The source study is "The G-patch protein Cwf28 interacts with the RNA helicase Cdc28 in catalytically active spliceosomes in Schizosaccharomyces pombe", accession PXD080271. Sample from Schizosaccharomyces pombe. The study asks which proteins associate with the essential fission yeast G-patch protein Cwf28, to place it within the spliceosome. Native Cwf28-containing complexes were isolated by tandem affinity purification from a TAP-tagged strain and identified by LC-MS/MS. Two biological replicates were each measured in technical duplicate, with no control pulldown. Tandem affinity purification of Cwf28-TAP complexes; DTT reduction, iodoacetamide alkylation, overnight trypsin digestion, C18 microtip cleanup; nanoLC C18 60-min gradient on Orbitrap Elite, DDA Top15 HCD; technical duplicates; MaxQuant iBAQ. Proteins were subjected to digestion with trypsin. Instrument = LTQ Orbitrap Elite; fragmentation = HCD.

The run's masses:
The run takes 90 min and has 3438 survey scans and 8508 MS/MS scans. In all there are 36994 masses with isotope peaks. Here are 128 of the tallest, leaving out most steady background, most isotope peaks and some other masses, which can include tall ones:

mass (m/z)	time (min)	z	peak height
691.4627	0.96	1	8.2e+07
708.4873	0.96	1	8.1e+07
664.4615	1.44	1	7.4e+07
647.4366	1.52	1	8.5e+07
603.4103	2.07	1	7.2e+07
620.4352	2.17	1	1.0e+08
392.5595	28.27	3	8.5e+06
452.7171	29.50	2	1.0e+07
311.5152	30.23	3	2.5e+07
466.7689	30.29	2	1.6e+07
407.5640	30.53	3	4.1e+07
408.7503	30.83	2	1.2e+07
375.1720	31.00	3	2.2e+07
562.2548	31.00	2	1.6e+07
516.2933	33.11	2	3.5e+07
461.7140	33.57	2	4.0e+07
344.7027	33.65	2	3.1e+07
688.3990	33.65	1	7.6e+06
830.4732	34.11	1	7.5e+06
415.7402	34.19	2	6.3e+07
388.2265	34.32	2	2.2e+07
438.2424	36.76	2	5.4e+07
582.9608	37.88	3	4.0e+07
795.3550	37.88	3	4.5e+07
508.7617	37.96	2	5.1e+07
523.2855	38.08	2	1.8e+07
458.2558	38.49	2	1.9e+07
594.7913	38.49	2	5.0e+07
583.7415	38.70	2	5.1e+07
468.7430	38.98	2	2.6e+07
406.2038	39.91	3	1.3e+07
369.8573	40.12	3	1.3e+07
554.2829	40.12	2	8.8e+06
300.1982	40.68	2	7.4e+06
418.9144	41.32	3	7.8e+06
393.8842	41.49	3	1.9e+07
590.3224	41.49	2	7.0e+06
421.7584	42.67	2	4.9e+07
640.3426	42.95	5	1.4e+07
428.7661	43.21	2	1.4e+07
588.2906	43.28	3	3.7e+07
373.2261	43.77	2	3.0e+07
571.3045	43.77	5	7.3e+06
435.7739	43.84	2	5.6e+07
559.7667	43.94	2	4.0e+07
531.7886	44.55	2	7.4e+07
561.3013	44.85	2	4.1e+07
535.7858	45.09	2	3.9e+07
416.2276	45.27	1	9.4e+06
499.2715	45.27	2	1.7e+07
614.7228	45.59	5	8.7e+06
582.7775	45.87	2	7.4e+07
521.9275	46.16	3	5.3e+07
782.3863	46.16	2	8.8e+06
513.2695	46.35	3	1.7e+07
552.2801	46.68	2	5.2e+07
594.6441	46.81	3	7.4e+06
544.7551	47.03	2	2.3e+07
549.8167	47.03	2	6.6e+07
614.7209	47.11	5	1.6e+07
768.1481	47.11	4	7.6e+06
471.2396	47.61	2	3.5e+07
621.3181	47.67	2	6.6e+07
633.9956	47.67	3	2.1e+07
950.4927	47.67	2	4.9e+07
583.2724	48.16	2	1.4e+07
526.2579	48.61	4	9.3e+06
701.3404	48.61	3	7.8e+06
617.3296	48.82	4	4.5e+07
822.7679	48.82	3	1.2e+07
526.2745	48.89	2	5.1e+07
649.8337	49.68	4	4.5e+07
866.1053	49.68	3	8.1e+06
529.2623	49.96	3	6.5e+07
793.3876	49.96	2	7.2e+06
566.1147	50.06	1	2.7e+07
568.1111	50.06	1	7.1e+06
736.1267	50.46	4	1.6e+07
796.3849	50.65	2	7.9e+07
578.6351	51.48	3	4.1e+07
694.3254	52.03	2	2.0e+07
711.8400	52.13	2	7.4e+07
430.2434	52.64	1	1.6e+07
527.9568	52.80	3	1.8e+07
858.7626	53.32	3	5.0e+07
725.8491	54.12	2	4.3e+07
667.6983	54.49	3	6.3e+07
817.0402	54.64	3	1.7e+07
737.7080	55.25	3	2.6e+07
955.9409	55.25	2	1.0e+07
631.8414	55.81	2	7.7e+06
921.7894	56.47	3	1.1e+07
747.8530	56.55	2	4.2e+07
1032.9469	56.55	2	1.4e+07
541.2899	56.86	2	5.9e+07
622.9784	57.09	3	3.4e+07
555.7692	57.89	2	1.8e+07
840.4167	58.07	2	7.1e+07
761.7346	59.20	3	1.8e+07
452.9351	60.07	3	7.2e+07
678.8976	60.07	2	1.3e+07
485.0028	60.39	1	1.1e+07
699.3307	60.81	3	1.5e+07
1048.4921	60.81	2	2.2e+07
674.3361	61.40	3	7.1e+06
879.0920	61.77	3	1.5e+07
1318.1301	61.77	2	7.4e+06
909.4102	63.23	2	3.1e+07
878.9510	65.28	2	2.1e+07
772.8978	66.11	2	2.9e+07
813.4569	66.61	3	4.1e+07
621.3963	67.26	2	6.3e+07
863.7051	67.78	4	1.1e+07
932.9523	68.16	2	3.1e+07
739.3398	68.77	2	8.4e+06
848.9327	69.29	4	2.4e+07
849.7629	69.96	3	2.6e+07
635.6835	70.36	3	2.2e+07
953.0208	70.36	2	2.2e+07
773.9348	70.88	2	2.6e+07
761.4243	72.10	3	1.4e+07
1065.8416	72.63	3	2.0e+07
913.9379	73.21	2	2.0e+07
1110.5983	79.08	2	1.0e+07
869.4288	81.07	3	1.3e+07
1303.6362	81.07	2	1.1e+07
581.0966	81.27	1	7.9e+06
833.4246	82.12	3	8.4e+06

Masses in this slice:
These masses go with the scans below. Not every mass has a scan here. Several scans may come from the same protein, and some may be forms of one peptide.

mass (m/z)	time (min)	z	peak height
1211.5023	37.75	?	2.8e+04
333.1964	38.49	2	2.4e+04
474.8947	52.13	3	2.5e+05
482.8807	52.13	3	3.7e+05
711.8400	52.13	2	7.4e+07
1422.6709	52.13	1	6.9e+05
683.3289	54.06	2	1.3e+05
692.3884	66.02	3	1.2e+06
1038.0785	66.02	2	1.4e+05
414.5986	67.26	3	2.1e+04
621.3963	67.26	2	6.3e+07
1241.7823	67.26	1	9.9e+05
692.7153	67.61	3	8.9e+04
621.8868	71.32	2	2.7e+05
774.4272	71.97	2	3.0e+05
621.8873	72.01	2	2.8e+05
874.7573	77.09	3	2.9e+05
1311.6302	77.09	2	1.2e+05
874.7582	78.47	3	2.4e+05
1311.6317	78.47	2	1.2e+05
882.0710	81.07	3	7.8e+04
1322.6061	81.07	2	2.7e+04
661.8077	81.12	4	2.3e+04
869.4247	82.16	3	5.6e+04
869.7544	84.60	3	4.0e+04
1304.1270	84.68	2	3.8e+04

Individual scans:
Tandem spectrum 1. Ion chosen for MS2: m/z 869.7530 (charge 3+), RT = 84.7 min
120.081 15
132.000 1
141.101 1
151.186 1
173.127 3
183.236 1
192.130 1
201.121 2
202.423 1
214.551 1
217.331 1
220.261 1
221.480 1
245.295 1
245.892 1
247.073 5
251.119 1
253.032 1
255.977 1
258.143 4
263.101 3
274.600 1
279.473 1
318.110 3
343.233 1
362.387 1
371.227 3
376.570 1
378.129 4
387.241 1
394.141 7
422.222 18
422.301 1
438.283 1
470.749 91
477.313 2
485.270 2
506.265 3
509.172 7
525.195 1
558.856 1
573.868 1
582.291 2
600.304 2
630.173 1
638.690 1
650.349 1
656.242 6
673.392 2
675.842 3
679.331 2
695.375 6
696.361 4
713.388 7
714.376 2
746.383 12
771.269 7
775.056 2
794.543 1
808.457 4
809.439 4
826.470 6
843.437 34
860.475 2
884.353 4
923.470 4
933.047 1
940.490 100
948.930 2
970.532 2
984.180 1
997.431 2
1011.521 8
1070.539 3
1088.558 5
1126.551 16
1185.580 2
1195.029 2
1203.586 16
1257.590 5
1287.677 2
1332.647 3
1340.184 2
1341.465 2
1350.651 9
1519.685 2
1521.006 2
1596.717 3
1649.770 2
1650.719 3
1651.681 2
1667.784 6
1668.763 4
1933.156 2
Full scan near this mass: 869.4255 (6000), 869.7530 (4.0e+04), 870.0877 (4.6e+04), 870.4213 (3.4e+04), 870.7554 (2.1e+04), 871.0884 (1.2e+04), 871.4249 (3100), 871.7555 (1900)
Identified fragments: {"746.383": "y6", "843.437": "y7", "422.222": "y7^2+", "940.490": "y8", "470.749": "y8^2+", "1011.521": "y9", "506.265": "y9^2+", "1126.551": "y10", "1257.590": "y11", "1519.685": "y13", "201.121": "b2", "258.143": "b3", "371.227": "b4", "485.270": "b5", "713.388": "b7", "826.470": "b8", "1088.558": "b10", "1203.586": "b11", "1350.651": "b12", "1596.717": "b14", "582.291": "b6-18", "695.375": "b7-18", "696.361": "b7-17", "808.457": "b8-18", "809.439": "b8-17", "923.470": "b9-18", "1070.539": "b10-18", "1185.580": "b11-18", "1332.647": "b12-18", "1650.719": "b15-17", "173.127": "a2", "343.233": "a4", "247.073": "int MD", "263.101": "int DF", "318.110": "int MDA", "378.129": "int DFD", "394.141": "int DFM", "509.172": "int DFMD", "525.195": "int DFDF", "120.081": "immonium F"}
Peptide candidates:
- SLGINN(deam)LLDFDFMDAPPPETLMR | 90%
- SLGIN(deam)NLLDFDFMDAPPPETLMR | 10%
Positional isomers that this scan does not fully resolve.

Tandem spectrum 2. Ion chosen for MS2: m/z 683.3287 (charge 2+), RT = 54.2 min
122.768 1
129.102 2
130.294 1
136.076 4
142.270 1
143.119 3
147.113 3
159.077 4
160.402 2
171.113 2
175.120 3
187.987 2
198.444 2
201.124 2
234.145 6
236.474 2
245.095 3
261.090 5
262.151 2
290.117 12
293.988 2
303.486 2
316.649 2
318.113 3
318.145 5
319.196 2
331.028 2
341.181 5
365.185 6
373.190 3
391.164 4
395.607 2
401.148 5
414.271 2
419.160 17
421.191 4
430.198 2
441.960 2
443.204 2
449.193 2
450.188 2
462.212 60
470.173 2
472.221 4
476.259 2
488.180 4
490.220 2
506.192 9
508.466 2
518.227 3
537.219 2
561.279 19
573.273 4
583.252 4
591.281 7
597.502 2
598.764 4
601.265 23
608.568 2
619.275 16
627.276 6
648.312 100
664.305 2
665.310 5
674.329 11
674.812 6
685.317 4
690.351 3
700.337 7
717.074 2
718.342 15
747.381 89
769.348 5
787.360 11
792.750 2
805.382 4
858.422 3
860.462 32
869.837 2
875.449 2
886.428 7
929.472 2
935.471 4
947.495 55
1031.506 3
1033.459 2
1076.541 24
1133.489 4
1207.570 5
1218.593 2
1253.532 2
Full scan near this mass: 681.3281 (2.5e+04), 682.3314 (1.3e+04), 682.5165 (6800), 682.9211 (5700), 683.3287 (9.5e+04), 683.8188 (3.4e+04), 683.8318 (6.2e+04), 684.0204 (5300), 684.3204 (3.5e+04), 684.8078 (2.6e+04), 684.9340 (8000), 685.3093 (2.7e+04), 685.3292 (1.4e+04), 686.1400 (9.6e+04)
Identified fragments: {"175.120": "y1", "262.151": "y2", "462.212": "y4", "561.279": "y5", "648.312": "y6", "747.381": "y7", "860.462": "y8", "947.495": "y9", "1076.541": "y10", "1207.570": "y11", "159.077": "b2", "290.117": "b3", "419.160": "b4", "506.192": "b5", "619.275": "b6", "718.342": "b7", "805.382": "b8", "365.185": "y7-18^2+", "401.148": "b4-18", "488.180": "b5-18", "601.265": "b6-18", "700.337": "b7-18", "787.360": "b8-18", "886.428": "b9-18", "391.164": "a4", "591.281": "a6", "690.351": "a7", "674.329": "parent-18^2+", "674.812": "parent-17^2+", "201.124": "int SL", "261.090": "int ME", "318.113": "int GME"}
Peptide candidates:
- TGMESLVSVPCSR | 99%

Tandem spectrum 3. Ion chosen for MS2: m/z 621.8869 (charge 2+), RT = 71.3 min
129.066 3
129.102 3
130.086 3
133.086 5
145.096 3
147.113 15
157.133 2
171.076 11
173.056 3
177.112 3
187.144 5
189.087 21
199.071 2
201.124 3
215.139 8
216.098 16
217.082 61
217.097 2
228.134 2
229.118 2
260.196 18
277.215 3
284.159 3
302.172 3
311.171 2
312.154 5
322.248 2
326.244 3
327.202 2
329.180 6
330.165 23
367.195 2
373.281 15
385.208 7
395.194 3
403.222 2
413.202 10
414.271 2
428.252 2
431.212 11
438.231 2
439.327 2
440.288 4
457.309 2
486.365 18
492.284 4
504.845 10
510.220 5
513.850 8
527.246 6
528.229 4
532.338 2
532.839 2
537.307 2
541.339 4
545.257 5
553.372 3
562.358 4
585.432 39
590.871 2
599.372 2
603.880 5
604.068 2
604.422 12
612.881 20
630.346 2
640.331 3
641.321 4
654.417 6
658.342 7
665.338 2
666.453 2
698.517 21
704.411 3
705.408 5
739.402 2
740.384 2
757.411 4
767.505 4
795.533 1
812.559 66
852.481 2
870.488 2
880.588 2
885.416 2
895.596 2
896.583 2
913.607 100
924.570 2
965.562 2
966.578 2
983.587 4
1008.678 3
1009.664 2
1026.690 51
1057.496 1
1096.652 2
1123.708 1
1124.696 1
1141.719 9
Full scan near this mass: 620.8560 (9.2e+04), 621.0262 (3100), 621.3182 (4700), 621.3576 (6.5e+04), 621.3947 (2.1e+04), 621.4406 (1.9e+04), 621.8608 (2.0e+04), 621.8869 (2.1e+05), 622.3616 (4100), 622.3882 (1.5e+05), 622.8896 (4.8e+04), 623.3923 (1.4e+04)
Identified fragments: {"147.113": "y1", "260.196": "y2", "373.281": "y3", "486.365": "y4", "585.432": "y5", "698.517": "y6", "812.559": "y7", "913.607": "y8", "457.309": "y8^2+", "1026.690": "y9", "513.850": "y9^2+", "1141.719": "y10", "217.082": "b2", "330.165": "b3", "431.212": "b4", "545.257": "b5", "658.342": "b6", "757.411": "b7", "870.488": "b8", "1096.652": "b10", "129.102": "y1-18", "130.086": "y1-17", "795.533": "y7-17", "895.596": "y8-18", "896.583": "y8-17", "1008.678": "y9-18", "1009.664": "y9-17", "504.845": "y9-18^2+", "1123.708": "y10-18", "1124.696": "y10-17", "562.358": "y10-18^2+", "199.071": "b2-18", "312.154": "b3-18", "413.202": "b4-18", "527.246": "b5-18", "528.229": "b5-17", "640.331": "b6-18", "739.402": "b7-18", "740.384": "b7-17", "852.481": "b8-18", "965.562": "b9-18", "189.087": "a2", "302.172": "a3", "403.222": "a4", "630.346": "a6", "612.881": "parent-18^2+", "187.144": "int LT-28", "201.124": "int N(deam)L-28", "215.139": "int LT", "216.098": "int TN", "228.134": "int NI", "229.118": "int N(deam)L", "311.171": "int LTN-18", "326.244": "int IVL", "327.202": "int NIV", "329.180": "int LTN", "428.252": "int TNIV", "439.327": "int IVLL", "440.288": "int NIVL"}
Peptide candidates:
- TN(deam)LTNIVLLLK | 99%

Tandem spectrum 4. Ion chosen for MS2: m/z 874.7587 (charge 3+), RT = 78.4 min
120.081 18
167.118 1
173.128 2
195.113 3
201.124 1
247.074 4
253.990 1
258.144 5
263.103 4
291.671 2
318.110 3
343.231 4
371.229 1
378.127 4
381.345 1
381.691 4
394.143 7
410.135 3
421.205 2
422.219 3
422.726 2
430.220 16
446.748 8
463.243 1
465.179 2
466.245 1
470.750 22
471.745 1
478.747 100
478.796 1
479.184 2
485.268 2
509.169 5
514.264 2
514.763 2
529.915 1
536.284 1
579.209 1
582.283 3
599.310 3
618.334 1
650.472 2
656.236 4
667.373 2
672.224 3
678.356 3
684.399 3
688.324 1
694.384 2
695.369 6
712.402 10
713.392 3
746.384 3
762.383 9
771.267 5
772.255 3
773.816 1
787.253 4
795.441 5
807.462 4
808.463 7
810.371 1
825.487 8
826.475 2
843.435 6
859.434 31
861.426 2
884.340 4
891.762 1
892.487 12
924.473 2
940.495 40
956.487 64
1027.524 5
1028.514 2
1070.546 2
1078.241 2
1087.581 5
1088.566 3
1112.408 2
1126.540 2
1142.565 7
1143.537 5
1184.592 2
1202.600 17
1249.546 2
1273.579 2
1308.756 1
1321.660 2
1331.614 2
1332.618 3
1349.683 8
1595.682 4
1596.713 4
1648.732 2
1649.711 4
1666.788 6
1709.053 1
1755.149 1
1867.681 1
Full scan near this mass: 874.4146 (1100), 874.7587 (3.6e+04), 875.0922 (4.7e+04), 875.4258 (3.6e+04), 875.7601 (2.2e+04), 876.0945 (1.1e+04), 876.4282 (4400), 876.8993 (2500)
Against scan 1, this peptide measures about 15.02 Da heavier. Shared peaks include that scan's b2, b3, b4 and b5.
Identified fragments: {"536.284": "y4", "762.383": "y6", "381.691": "y6^2+", "859.434": "y7", "430.220": "y7^2+", "956.487": "y8", "478.747": "y8^2+", "1027.524": "y9", "514.264": "y9^2+", "1142.565": "y10", "1273.579": "y11", "1126.540": "y19^2+", "201.124": "b2", "258.144": "b3", "371.229": "b4", "485.268": "b5", "599.310": "b6", "712.402": "b7", "825.487": "b8", "940.495": "b9", "1087.581": "b10", "1202.600": "b11", "1349.683": "b12", "1666.788": "b15", "795.441": "y7-64", "892.487": "y8-64", "446.748": "y8-64^2+", "582.283": "b6-17", "694.384": "b7-18", "695.369": "b7-17", "807.462": "b8-18", "808.463": "b8-17", "1070.546": "b10-17", "1184.592": "b11-18", "173.128": "a2", "343.231": "a4", "167.118": "int PP-28", "195.113": "int PP", "247.074": "int MD", "263.103": "int DF", "318.110": "int MDA", "378.127": "int DFD", "394.143": "int DFM", "421.205": "int PPPE", "465.179": "int FMDA", "509.169": "int DFMD", "120.081": "immonium F", "514.763": "y9^2+ iso1"}
Peptide candidates:
- SLGINNLLDFDFMDAPPPETLM(ox)R | 99%

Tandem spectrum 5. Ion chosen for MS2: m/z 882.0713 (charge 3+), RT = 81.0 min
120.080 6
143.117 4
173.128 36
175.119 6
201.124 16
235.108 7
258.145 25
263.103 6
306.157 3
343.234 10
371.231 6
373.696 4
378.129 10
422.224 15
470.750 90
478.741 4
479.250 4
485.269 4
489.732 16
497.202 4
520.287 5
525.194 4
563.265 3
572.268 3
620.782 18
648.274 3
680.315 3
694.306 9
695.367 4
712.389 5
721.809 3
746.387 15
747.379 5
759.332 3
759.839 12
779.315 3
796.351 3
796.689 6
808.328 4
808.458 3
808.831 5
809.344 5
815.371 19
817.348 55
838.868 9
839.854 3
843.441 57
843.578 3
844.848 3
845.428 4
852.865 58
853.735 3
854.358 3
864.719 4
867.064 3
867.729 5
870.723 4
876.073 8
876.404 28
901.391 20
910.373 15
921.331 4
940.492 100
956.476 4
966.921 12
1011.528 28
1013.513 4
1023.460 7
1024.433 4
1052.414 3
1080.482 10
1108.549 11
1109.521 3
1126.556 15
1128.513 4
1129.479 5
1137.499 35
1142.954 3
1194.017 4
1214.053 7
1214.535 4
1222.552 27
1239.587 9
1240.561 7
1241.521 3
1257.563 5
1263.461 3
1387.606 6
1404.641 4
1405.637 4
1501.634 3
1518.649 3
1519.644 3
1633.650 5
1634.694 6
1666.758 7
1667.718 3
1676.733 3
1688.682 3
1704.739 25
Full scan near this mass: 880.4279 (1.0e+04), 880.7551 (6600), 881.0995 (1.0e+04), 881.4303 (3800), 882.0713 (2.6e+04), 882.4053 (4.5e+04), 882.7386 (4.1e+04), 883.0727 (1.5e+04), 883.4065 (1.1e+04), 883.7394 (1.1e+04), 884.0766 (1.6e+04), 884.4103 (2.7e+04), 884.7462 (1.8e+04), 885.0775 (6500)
Against scan 4, the neutral mass is about 21.94 Da heavier. Shared peaks include that scan's b2, b3, b4, b5, b7 and b9. Shifted by that mass, divided by the ion's charge: scan 4's y19^2+ to 1137.499.
Identified fragments: {"175.119": "y1", "306.157": "y2", "520.287": "y4", "746.387": "y6", "373.696": "y6^2+", "843.441": "y7", "422.224": "y7^2+", "470.750": "y8^2+", "1011.528": "y9", "1126.556": "y10", "1404.641": "y12", "779.315": "y13^2+", "852.865": "y14^2+", "910.373": "y15^2+", "966.921": "y16^2+", "1023.460": "y17^2+", "1080.482": "y18^2+", "1137.499": "y19^2+", "1194.017": "y20^2+", "1222.552": "y21^2+", "815.371": "y21^3+", "201.124": "b2", "258.145": "b3", "371.231": "b4", "485.269": "b5", "712.389": "b7", "940.492": "b9", "1240.561": "b11", "1387.606": "b12", "1518.649": "b13", "1704.739": "b15", "1108.549": "y10-18", "1109.521": "y10-17", "1239.587": "y11-18", "620.782": "y11-17^2+", "1128.513": "y19-18^2+", "1214.053": "y21-17^2+", "695.367": "b7-17", "808.458": "b8-17", "1501.634": "b13-17", "173.128": "a2", "343.234": "a4", "1676.733": "a15", "876.073": "parent-18^3+", "876.404": "parent-17^3+", "235.108": "int DF-28", "263.103": "int DF", "120.080": "immonium F", "1405.637": "y12 iso1", "1519.644": "b13 iso1"}
Peptide candidates:
- SLGINNLLDFDFMDAPPPETLMR with a calcium ion in place of two protons (+37.947 Da); the site is not settled | 90%

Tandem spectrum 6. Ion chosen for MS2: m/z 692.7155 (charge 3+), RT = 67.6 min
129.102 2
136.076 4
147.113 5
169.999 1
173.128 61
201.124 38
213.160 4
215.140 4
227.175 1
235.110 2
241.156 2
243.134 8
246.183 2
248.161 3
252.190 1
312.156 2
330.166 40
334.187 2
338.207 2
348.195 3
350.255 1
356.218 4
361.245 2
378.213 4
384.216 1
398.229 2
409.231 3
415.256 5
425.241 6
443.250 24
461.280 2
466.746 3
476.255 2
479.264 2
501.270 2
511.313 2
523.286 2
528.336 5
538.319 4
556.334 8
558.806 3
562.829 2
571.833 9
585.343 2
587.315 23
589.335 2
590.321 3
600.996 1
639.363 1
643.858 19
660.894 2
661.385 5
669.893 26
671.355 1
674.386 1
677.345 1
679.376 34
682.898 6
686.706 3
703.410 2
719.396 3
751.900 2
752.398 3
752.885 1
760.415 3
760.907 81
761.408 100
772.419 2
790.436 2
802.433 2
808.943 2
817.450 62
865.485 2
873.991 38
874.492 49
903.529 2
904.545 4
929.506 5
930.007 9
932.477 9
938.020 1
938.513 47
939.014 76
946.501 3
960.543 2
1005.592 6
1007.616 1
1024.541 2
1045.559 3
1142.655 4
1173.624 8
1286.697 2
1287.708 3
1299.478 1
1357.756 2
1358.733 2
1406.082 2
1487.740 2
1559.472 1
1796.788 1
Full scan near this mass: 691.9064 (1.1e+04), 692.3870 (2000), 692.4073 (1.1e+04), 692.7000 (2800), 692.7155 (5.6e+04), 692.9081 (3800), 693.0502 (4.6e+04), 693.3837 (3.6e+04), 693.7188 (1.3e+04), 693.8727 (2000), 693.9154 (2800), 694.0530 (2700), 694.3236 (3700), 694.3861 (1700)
Identified fragments: {"147.113": "y1", "248.161": "y2", "361.245": "y3", "703.410": "y6", "817.450": "y7", "409.231": "y7^2+", "932.477": "y8", "466.746": "y8^2+", "1045.559": "y9", "523.286": "y9^2+", "558.806": "y10^2+", "1173.624": "y11", "587.315": "y11^2+", "1286.697": "y12", "643.858": "y12^2+", "1357.756": "y13", "679.376": "y13^2+", "760.907": "y14^2+", "873.991": "y16^2+", "938.513": "y17^2+", "201.124": "b2", "330.166": "b3", "443.250": "b4", "556.334": "b5", "719.396": "b6", "790.436": "b7", "960.543": "b9", "129.102": "y1-18", "751.900": "y14-18^2+", "752.398": "y14-17^2+", "808.943": "y15-17^2+", "865.485": "y16-17^2+", "929.506": "y17-18^2+", "930.007": "y17-17^2+", "312.156": "b3-18", "425.241": "b4-18", "538.319": "b5-18", "772.419": "b7-18", "173.128": "a2", "415.256": "a4", "528.336": "a5", "215.140": "int LT", "227.175": "int LL", "235.110": "int YA", "243.134": "int LE", "338.207": "int LEL-18", "348.195": "int LYA", "356.218": "int LEL", "136.076": "immonium Y", "761.408": "y14^2+ iso1", "874.492": "y16^2+ iso1", "939.014": "y17^2+ iso1"}
Peptide candidates:
- SLELLYALGALN(deam)NRGELTK | 65%
- SLELLYALGALNN(deam)RGELTK | 30%
Positional isomers that this scan does not fully resolve.

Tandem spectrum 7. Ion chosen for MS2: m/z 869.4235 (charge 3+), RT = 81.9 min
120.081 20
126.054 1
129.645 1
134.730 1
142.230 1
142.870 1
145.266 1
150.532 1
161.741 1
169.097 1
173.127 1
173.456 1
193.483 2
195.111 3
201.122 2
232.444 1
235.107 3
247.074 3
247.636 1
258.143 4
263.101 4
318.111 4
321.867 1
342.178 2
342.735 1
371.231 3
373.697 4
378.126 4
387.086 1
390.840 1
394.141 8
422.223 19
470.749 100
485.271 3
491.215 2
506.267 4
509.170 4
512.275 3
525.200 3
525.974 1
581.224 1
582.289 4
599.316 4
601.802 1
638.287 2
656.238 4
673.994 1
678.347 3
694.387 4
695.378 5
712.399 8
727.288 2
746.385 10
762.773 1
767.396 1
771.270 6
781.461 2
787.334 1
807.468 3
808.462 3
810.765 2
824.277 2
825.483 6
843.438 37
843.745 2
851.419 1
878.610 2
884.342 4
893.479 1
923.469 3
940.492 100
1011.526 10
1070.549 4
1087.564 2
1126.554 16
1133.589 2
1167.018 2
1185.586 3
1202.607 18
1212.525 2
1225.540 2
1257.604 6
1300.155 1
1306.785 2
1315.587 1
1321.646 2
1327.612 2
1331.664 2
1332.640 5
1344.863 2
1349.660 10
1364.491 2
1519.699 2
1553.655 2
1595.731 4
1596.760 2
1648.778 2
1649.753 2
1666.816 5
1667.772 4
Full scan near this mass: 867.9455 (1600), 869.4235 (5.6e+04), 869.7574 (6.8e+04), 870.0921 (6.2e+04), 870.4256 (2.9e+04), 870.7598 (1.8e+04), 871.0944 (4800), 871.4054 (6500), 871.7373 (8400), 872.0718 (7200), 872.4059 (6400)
Against scan 1, the neutral mass is about 0.99 Da lighter. Shared peaks include scan 1's y7, y7^2+, y8^2+, y9, y9^2+, y10, y11 and y13. Shifted by that mass: scan 1's b7 to 712.399, b8 to 825.483, b10 to 1087.564, b11 to 1202.607, b12 to 1349.660.
Identified fragments: {"746.385": "y6", "373.697": "y6^2+", "843.438": "y7", "422.223": "y7^2+", "470.749": "y8^2+", "1011.526": "y9", "506.267": "y9^2+", "1126.554": "y10", "1257.604": "y11", "1519.699": "y13", "201.122": "b2", "258.143": "b3", "371.231": "b4", "485.271": "b5", "599.316": "b6", "712.399": "b7", "825.483": "b8", "1087.564": "b10", "1202.607": "b11", "1349.660": "b12", "1595.731": "b14", "582.289": "b6-17", "694.387": "b7-18", "695.378": "b7-17", "807.468": "b8-18", "808.462": "b8-17", "923.469": "b9-17", "1070.549": "b10-17", "1185.586": "b11-17", "1331.664": "b12-18", "1332.640": "b12-17", "1648.778": "b15-18", "1649.753": "b15-17", "173.127": "a2", "169.097": "int AP", "195.111": "int PP", "235.107": "int DF-28", "247.074": "int MD", "263.101": "int DF", "318.111": "int MDA", "342.178": "int INN", "378.126": "int DFD", "394.141": "int DFM", "491.215": "int LDFD", "509.170": "int DFMD", "525.200": "int DFDF", "120.081": "immonium F"}
Peptide candidates:
- SLGINNLLDFDFMDAPPPETLMR | 99%

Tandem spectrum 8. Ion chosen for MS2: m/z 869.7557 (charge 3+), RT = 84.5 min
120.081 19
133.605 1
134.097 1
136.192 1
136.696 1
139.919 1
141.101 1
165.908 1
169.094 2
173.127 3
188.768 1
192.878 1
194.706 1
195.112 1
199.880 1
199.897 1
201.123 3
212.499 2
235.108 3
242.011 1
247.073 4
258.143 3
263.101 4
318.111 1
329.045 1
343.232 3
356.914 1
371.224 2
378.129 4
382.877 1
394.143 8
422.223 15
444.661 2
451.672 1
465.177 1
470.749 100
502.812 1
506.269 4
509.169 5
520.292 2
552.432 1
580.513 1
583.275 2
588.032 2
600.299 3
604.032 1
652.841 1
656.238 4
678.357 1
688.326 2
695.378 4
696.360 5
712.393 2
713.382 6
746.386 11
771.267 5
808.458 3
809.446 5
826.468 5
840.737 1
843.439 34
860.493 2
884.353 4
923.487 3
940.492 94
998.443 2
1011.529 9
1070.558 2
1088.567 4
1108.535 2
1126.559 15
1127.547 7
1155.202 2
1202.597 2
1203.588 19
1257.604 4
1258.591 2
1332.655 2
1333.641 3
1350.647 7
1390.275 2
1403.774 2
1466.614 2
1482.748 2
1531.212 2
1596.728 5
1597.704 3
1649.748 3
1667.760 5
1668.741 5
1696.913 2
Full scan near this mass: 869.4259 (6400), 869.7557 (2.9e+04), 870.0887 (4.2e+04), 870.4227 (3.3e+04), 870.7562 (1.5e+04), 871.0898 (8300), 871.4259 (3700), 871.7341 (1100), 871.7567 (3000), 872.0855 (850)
Same precursor as scan 1 and at about the same time. A modification may sit on another residue here, which would move the fragments between the two sites. Shared peaks include that scan's y7, y7^2+, y8, y8^2+, y9, y9^2+, y10 and y11.
Identified fragments: {"520.292": "y4", "746.386": "y6", "843.439": "y7", "422.223": "y7^2+", "940.492": "y8", "470.749": "y8^2+", "1011.529": "y9", "506.269": "y9^2+", "1126.559": "y10", "1257.604": "y11", "840.737": "y22^3+", "201.123": "b2", "258.143": "b3", "600.299": "b6", "713.382": "b7", "826.468": "b8", "1088.567": "b10", "1203.588": "b11", "1350.647": "b12", "1596.728": "b14", "1667.760": "b15", "1108.535": "y10-18", "583.275": "b6-17", "695.378": "b7-18", "696.360": "b7-17", "808.458": "b8-18", "809.446": "b8-17", "923.487": "b9-18", "1070.558": "b10-18", "1332.655": "b12-18", "1333.641": "b12-17", "1649.748": "b15-18", "173.127": "a2", "195.112": "int PP", "235.108": "int DF-28", "247.073": "int MD", "263.101": "int DF", "318.111": "int MDA", "378.129": "int DFD", "394.143": "int DFM", "465.177": "int FMDA", "509.169": "int DFMD", "120.081": "immonium F"}
Peptide candidates:
- SLGIN(deam)NLLDFDFMDAPPPETLMR | 55%
- SLGINN(deam)LLDFDFMDAPPPETLMR | 40%
Positional isomers that this scan does not fully resolve.

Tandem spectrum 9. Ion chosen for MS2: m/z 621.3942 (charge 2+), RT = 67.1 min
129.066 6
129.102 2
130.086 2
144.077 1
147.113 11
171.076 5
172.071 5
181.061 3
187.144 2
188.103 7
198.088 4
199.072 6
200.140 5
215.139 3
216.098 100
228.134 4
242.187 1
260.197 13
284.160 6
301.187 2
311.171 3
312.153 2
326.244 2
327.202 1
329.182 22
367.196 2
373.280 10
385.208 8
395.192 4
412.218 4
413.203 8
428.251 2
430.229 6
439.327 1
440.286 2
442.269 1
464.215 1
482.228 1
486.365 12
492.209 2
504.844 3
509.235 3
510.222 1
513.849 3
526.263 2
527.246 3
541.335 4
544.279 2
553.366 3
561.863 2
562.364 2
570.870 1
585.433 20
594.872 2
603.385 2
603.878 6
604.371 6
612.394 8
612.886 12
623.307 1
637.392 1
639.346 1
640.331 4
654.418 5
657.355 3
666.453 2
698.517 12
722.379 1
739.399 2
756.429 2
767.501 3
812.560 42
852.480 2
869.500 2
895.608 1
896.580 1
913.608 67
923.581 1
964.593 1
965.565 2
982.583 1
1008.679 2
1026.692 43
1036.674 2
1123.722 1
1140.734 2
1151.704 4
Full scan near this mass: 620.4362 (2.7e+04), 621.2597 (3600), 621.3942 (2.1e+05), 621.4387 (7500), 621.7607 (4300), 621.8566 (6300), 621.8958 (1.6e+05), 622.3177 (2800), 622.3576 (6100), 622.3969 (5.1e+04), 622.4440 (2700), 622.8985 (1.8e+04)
Compared with scan 3, this peptide measures about 0.99 Da lighter. Recurring here: that scan's y3, y4, y5, y6, y7, y8, y9 and y9^2+. Moved by the same mass: that scan's b2 to 216.098, b3 to 329.182, b4 to 430.229, b6 to 657.355, b7 to 756.429.
Identified fragments: {"147.113": "y1", "260.197": "y2", "373.280": "y3", "486.365": "y4", "585.433": "y5", "698.517": "y6", "812.560": "y7", "913.608": "y8", "1026.692": "y9", "513.849": "y9^2+", "1140.734": "y10", "570.870": "y10^2+", "216.098": "b2", "329.182": "b3", "430.229": "b4", "657.355": "b6", "756.429": "b7", "869.500": "b8", "982.583": "b9", "129.102": "y1-18", "130.086": "y1-17", "242.187": "y2-18", "896.580": "y8-17", "1008.679": "y9-18", "504.844": "y9-18^2+", "561.863": "y10-18^2+", "198.088": "b2-18", "199.072": "b2-17", "311.171": "b3-18", "312.153": "b3-17", "412.218": "b4-18", "413.203": "b4-17", "526.263": "b5-18", "527.246": "b5-17", "639.346": "b6-18", "640.331": "b6-17", "739.399": "b7-17", "852.480": "b8-17", "965.565": "b9-17", "188.103": "a2", "301.187": "a3", "612.394": "parent-18^2+", "612.886": "parent-17^2+", "187.144": "int LT-28", "200.140": "int NL-28", "215.139": "int LT", "228.134": "int NL", "326.244": "int IVL", "327.202": "int NIV", "428.251": "int TNIV", "439.327": "int IVLL", "440.286": "int NIVL", "442.269": "int LTNI", "562.364": "y10-18^2+ iso1"}
Peptide candidates:
- TNLTNIVLLLK | 99%

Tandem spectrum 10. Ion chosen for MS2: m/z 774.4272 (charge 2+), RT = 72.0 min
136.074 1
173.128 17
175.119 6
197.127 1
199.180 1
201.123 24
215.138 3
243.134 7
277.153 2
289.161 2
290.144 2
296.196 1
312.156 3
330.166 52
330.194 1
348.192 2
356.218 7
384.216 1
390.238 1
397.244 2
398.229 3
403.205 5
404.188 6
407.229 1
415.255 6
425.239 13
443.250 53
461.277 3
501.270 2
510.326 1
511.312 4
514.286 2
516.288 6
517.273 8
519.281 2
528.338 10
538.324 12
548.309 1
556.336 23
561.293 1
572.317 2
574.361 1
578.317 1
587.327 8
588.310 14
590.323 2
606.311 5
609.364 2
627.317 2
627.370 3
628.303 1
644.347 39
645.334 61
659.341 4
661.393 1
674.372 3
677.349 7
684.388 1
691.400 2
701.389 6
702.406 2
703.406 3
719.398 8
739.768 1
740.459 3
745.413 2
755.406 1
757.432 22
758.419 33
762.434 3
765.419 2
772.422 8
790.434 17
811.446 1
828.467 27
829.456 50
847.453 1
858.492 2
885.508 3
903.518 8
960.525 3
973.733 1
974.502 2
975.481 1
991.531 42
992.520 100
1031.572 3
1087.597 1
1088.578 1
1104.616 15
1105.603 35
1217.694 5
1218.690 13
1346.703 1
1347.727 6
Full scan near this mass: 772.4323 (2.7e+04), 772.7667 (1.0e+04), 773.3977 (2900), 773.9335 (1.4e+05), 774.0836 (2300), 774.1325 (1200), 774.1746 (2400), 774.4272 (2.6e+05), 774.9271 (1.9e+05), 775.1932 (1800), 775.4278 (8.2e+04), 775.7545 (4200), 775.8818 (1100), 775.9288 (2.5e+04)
Identified fragments: {"175.119": "y1", "290.144": "y2", "404.188": "y3", "517.273": "y4", "588.310": "y5", "645.334": "y6", "758.419": "y7", "829.456": "y8", "992.520": "y9", "1105.603": "y10", "1218.690": "y11", "1347.727": "y12", "674.372": "y12^2+", "201.123": "b2", "330.166": "b3", "443.250": "b4", "556.336": "b5", "719.398": "b6", "790.434": "b7", "903.518": "b8", "1031.572": "b10", "628.303": "y6-17", "975.481": "y9-17", "1088.578": "y10-17", "312.156": "b3-18", "425.239": "b4-18", "538.324": "b5-18", "701.389": "b6-18", "772.422": "b7-18", "885.508": "b8-18", "173.128": "a2", "415.255": "a4", "528.338": "a5", "691.400": "a6", "762.434": "a7", "765.419": "parent-18^2+", "215.138": "int LE-28", "243.134": "int LE", "277.153": "int LY", "348.192": "int LYA", "356.218": "int LEL", "390.238": "int LLY", "461.277": "int LLYA", "519.281": "int ELLY", "136.074": "immonium Y"}
Peptide candidates:
- SLELLYALGALNN(deam)R | 80%
- SLELLYALGALN(deam)NR | 15%
Positional isomers that this scan does not fully resolve.

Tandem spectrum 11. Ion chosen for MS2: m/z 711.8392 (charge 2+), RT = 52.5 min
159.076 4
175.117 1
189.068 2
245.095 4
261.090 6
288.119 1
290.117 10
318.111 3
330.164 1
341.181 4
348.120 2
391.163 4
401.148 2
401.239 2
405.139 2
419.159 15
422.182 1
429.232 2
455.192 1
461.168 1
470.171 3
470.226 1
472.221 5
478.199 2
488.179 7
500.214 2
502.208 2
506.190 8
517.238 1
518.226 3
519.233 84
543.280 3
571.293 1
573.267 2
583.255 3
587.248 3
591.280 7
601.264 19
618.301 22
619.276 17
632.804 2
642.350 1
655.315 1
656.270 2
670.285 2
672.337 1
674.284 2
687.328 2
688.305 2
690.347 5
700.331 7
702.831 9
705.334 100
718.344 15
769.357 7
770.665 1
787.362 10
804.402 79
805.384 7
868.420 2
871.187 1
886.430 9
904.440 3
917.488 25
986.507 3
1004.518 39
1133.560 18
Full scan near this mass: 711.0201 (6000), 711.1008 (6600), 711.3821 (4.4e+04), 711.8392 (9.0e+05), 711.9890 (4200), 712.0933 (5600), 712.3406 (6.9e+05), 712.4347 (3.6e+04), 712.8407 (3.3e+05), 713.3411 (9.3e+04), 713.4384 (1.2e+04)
Relative to scan 2, the neutral mass is about 57.02 Da heavier. The peaks in common include that scan's b2, b3, b4, b5, b6, b7 and y1. Moved by the same mass: that scan's y4 to 519.233, y5 to 618.301, y6 to 705.334, y7 to 804.402, y8 to 917.488.
Identified fragments: {"175.117": "y1", "422.182": "y3", "519.233": "y4", "618.301": "y5", "705.334": "y6", "804.402": "y7", "917.488": "y8", "1004.518": "y9", "1133.560": "y10", "632.804": "y11^2+", "159.076": "b2", "290.117": "b3", "419.159": "b4", "506.190": "b5", "619.276": "b6", "718.344": "b7", "904.440": "b9", "502.208": "y4-17", "687.328": "y6-18", "688.305": "y6-17", "986.507": "y9-18", "401.148": "b4-18", "488.179": "b5-18", "601.264": "b6-18", "700.331": "b7-18", "787.362": "b8-18", "886.430": "b9-18", "391.163": "a4", "478.199": "a5", "591.280": "a6", "690.347": "a7", "702.831": "parent-18^2+", "189.068": "int GM", "261.090": "int ME", "318.111": "int GME", "330.164": "int ESL", "348.120": "int MES", "429.232": "int ESLV"}
Peptide candidates:
- TGMESLVSVPC(cam)SR | 99%

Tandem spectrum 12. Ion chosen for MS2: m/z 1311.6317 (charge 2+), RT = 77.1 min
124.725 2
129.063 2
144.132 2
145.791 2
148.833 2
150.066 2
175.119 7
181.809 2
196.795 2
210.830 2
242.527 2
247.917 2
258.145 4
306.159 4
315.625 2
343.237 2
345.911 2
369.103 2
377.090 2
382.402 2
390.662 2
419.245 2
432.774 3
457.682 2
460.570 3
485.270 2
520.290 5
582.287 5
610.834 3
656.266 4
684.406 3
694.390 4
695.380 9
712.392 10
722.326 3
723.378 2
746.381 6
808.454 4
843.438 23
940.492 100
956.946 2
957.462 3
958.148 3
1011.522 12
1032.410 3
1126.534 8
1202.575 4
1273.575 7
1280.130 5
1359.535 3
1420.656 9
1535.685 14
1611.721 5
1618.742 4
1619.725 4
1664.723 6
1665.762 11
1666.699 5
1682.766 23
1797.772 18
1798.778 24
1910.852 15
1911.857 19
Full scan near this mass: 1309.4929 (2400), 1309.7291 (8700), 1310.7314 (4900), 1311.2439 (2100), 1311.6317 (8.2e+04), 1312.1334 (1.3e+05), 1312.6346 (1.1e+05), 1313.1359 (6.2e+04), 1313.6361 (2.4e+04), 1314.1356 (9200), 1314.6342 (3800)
The same neutral mass as scan 4, in a different charge state. A modification may sit on another residue here, which would move the fragments between the two sites. The peaks in common include scan 4's b3, b5, b7, b9 and y11.
Identified fragments: {"175.119": "y1", "306.159": "y2", "419.245": "y3", "520.290": "y4", "746.381": "y6", "843.438": "y7", "1011.522": "y9", "1126.534": "y10", "1273.575": "y11", "1420.656": "y12", "1535.685": "y13", "1797.772": "y15", "1910.852": "y16", "258.145": "b3", "485.270": "b5", "712.392": "b7", "940.492": "b9", "1611.721": "b14", "1682.766": "b15", "1618.742": "y14-64", "1664.723": "y14-18", "1202.575": "y21-18^2+", "582.287": "b6-17", "694.390": "b7-18", "695.380": "b7-17", "808.454": "b8-17", "1665.762": "b15-17", "684.406": "a7", "1798.778": "y15 iso1", "1911.857": "y16 iso1"}
Peptide candidates:
- SLGINNLLDFDFM(ox)DAPPPETLMR | 99%

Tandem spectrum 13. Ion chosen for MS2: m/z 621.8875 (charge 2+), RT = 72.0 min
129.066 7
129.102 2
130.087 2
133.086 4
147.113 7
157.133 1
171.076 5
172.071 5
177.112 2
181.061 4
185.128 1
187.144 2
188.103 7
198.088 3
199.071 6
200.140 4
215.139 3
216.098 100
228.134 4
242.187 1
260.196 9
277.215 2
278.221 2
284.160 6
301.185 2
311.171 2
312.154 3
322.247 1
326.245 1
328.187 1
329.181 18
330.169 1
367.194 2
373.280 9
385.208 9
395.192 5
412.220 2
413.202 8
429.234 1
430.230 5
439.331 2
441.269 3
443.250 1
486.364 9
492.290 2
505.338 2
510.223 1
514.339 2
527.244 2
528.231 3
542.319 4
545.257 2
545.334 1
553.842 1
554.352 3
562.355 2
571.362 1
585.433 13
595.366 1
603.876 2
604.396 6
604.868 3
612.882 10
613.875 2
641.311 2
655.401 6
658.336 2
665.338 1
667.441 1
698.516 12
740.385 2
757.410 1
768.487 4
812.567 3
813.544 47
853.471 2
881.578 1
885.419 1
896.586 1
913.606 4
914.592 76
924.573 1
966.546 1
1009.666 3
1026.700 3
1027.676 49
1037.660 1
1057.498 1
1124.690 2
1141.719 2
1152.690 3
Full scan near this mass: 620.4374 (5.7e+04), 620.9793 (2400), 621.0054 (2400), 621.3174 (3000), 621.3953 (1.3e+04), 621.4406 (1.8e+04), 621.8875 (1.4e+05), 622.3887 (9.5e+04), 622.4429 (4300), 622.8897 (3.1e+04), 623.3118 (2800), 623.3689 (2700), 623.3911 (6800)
The same precursor as scan 3. A modification may sit on another residue here, which would move the fragments between the two sites. Recurring here: that scan's b7, y1, y2, y3, y4, y5, y6 and y10.
Identified fragments: {"147.113": "y1", "260.196": "y2", "373.280": "y3", "486.364": "y4", "585.433": "y5", "698.516": "y6", "813.544": "y7", "914.592": "y8", "1027.676": "y9", "514.339": "y9^2+", "1141.719": "y10", "571.362": "y10^2+", "216.098": "b2", "329.181": "b3", "430.230": "b4", "545.257": "b5", "658.336": "b6", "757.410": "b7", "129.102": "y1-18", "130.087": "y1-17", "242.187": "y2-18", "896.586": "y8-18", "1009.666": "y9-18", "505.338": "y9-18^2+", "1124.690": "y10-17", "562.355": "y10-18^2+", "198.088": "b2-18", "199.071": "b2-17", "311.171": "b3-18", "312.154": "b3-17", "412.220": "b4-18", "413.202": "b4-17", "527.244": "b5-18", "528.231": "b5-17", "641.311": "b6-17", "740.385": "b7-17", "853.471": "b8-17", "966.546": "b9-17", "188.103": "a2", "301.185": "a3", "612.882": "parent-18^2+", "187.144": "int LT-28", "200.140": "int NL-28", "215.139": "int LT", "228.134": "int NL", "326.245": "int IVL", "328.187": "int N(deam)IV", "429.234": "int TN(deam)IV", "439.331": "int IVLL", "441.269": "int N(deam)IVL", "443.250": "int LTN(deam)I"}
Peptide candidates:
- TNLTN(deam)IVLLLK | 99%

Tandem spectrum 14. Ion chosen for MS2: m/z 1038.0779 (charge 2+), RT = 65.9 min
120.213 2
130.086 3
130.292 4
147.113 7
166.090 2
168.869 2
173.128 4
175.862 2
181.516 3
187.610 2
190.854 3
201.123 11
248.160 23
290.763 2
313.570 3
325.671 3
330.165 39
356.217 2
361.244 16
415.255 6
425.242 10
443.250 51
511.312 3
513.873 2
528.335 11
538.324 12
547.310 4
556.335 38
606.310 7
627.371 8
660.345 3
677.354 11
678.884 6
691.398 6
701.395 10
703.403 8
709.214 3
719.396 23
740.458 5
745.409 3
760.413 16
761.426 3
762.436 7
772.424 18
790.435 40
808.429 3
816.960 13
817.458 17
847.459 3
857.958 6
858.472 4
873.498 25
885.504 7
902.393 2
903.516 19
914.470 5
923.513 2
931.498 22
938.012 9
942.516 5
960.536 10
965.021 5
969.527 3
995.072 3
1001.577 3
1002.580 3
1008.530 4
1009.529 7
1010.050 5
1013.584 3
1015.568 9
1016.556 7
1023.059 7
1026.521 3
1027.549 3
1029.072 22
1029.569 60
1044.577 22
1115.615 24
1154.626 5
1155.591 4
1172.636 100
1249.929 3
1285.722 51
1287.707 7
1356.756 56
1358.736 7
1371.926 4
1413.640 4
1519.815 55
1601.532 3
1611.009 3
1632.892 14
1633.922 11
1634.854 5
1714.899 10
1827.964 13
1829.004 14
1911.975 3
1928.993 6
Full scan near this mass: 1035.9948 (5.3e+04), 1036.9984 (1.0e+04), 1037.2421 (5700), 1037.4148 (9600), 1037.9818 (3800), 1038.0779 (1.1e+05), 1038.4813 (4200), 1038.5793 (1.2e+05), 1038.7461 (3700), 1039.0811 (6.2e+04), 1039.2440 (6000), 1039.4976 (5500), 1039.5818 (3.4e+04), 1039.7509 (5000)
Identified fragments: {"147.113": "y1", "248.160": "y2", "361.244": "y3", "547.310": "y5", "703.403": "y6", "817.458": "y7", "931.498": "y8", "1044.577": "y9", "1115.615": "y10", "1172.636": "y11", "1285.722": "y12", "1356.756": "y13", "678.884": "y13^2+", "1519.815": "y14", "760.413": "y14^2+", "1632.892": "y15", "816.960": "y15^2+", "873.498": "y16^2+", "938.012": "y17^2+", "201.123": "b2", "330.165": "b3", "443.250": "b4", "556.335": "b5", "719.396": "b6", "790.435": "b7", "903.516": "b8", "960.536": "b9", "1714.899": "b16", "857.958": "b16^2+", "965.021": "b18^2+", "130.086": "y1-17", "914.470": "y8-17", "1027.549": "y9-17", "1154.626": "y11-18", "425.242": "b4-18", "538.324": "b5-18", "701.395": "b6-18", "772.424": "b7-18", "885.504": "b8-18", "942.516": "b9-18", "173.128": "a2", "415.255": "a4", "528.335": "a5", "691.398": "a6", "762.436": "a7", "1029.072": "parent-18^2+", "1029.569": "parent-17^2+", "356.217": "int LEL"}
Peptide candidates:
- SLELLYALGALNNRGELTK | 99%

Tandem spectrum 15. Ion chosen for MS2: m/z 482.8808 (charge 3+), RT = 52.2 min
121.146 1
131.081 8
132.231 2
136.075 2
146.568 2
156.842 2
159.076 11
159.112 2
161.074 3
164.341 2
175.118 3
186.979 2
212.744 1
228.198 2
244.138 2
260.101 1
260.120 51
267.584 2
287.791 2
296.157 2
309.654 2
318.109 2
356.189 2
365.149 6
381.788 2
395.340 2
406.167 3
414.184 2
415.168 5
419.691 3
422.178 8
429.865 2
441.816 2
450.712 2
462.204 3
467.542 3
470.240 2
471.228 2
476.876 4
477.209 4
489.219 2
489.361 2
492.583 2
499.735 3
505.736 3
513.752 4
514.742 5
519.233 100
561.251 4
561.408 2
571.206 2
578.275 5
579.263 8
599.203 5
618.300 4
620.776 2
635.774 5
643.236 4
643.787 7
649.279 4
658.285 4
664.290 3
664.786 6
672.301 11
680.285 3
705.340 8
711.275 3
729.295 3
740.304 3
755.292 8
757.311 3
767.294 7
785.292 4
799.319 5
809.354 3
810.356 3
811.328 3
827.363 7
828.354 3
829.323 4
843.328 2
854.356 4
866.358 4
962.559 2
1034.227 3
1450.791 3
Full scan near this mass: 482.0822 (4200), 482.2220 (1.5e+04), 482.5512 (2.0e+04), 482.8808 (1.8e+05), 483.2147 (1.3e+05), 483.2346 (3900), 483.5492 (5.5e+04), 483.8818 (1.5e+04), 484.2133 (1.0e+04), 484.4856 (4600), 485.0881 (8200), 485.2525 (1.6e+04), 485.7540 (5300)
Identified fragments: no ion series assigned
Peptide candidates: unknown

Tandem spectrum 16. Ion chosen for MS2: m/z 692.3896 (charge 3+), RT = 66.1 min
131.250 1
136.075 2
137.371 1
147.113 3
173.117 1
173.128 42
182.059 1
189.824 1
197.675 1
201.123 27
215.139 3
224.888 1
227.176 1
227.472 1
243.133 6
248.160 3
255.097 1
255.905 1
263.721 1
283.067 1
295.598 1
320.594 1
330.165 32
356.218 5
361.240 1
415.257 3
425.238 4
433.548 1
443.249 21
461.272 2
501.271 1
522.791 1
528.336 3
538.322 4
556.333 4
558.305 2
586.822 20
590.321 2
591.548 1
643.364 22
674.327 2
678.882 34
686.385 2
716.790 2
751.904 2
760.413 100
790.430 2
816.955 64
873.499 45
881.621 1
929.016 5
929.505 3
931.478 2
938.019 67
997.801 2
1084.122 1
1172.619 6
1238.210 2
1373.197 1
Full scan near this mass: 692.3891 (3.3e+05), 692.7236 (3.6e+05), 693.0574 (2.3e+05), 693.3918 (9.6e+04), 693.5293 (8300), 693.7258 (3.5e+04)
The same neutral mass as scan 14, at another charge and at about the same time. The peaks in common include scan 14's y1, y2, y3, y13^2+, y14^2+, y15^2+, y16^2+ and y17^2+.
Identified fragments: {"147.113": "y1", "248.160": "y2", "361.240": "y3", "522.791": "y9^2+", "558.305": "y10^2+", "586.822": "y11^2+", "643.364": "y12^2+", "678.882": "y13^2+", "760.413": "y14^2+", "816.955": "y15^2+", "873.499": "y16^2+", "938.019": "y17^2+", "201.123": "b2", "330.165": "b3", "443.249": "b4", "556.333": "b5", "790.430": "b7", "751.904": "y14-17^2+", "929.016": "y17-18^2+", "929.505": "y17-17^2+", "425.238": "b4-18", "538.322": "b5-18", "173.128": "a2", "415.257": "a4", "528.336": "a5", "686.385": "parent-18^3+", "215.139": "int LT", "227.176": "int LL", "243.133": "int LE", "356.218": "int LEL", "461.272": "int LLYA", "136.075": "immonium Y"}
Peptide candidates:
- SLELLYALGALNNRGELTK | 99%

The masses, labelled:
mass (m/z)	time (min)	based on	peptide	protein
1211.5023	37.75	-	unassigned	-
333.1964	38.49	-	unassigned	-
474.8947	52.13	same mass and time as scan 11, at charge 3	TGMESLVSVPC(cam)SR	cdc28
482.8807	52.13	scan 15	unassigned	-
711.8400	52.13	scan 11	TGMESLVSVPC(cam)SR	cdc28
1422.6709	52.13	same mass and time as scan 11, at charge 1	TGMESLVSVPC(cam)SR	cdc28
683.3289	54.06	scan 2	TGMESLVSVPCSR	cdc28
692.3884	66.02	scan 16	SLELLYALGALNNRGELTK	cdc28
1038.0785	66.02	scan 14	SLELLYALGALNNRGELTK	cdc28
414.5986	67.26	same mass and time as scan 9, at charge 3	TNLTNIVLLLK	cdc28
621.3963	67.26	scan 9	TNLTNIVLLLK	cdc28
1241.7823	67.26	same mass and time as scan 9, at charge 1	TNLTNIVLLLK	cdc28
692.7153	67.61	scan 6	SLELLYALGALN(deam)NRGELTK (site uncertain)	cdc28
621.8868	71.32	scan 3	TN(deam)LTNIVLLLK	cdc28
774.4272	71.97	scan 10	SLELLYALGALNN(deam)R (site uncertain)	cdc28
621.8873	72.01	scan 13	TNLTN(deam)IVLLLK	cdc28
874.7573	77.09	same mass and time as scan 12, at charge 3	SLGINNLLDFDFM(ox)DAPPPETLMR	cdc28
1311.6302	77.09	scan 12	SLGINNLLDFDFM(ox)DAPPPETLMR	cdc28
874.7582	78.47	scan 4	SLGINNLLDFDFMDAPPPETLM(ox)R	cdc28
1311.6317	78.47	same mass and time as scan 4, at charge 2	SLGINNLLDFDFMDAPPPETLM(ox)R	cdc28
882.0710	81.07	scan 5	SLGINNLLDFDFMDAPPPETLMR and a calcium ion in place of two protons (+37.947 Da), position not fixed by the fragments	cdc28
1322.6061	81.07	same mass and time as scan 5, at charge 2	SLGINNLLDFDFMDAPPPETLMR with a calcium ion in place of two protons (+37.947 Da) (unlocalised)	cdc28
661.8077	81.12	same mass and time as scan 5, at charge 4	SLGINNLLDFDFMDAPPPETLMR with a calcium ion in place of two protons (+37.947 Da); the site is not settled	cdc28
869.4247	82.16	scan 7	SLGINNLLDFDFMDAPPPETLMR	cdc28
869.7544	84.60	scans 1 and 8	SLGINN(deam)LLDFDFMDAPPPETLMR (site uncertain)	cdc28
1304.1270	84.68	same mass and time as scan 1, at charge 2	SLGINN(deam)LLDFDFMDAPPPETLMR (site uncertain)	cdc28

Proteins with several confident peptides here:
- Scans 1, 2, 3, 4, 5, 6, 7, 8, 9, 10, 11, 12, 13, 14 and 16: 5 peptides of Pre-mRNA-splicing factor ATP-dependent RNA helicase-like protein cdc28 (cdc28, Q10752). These scans cover residues 723-735 and 777-829 of its 1055 residues.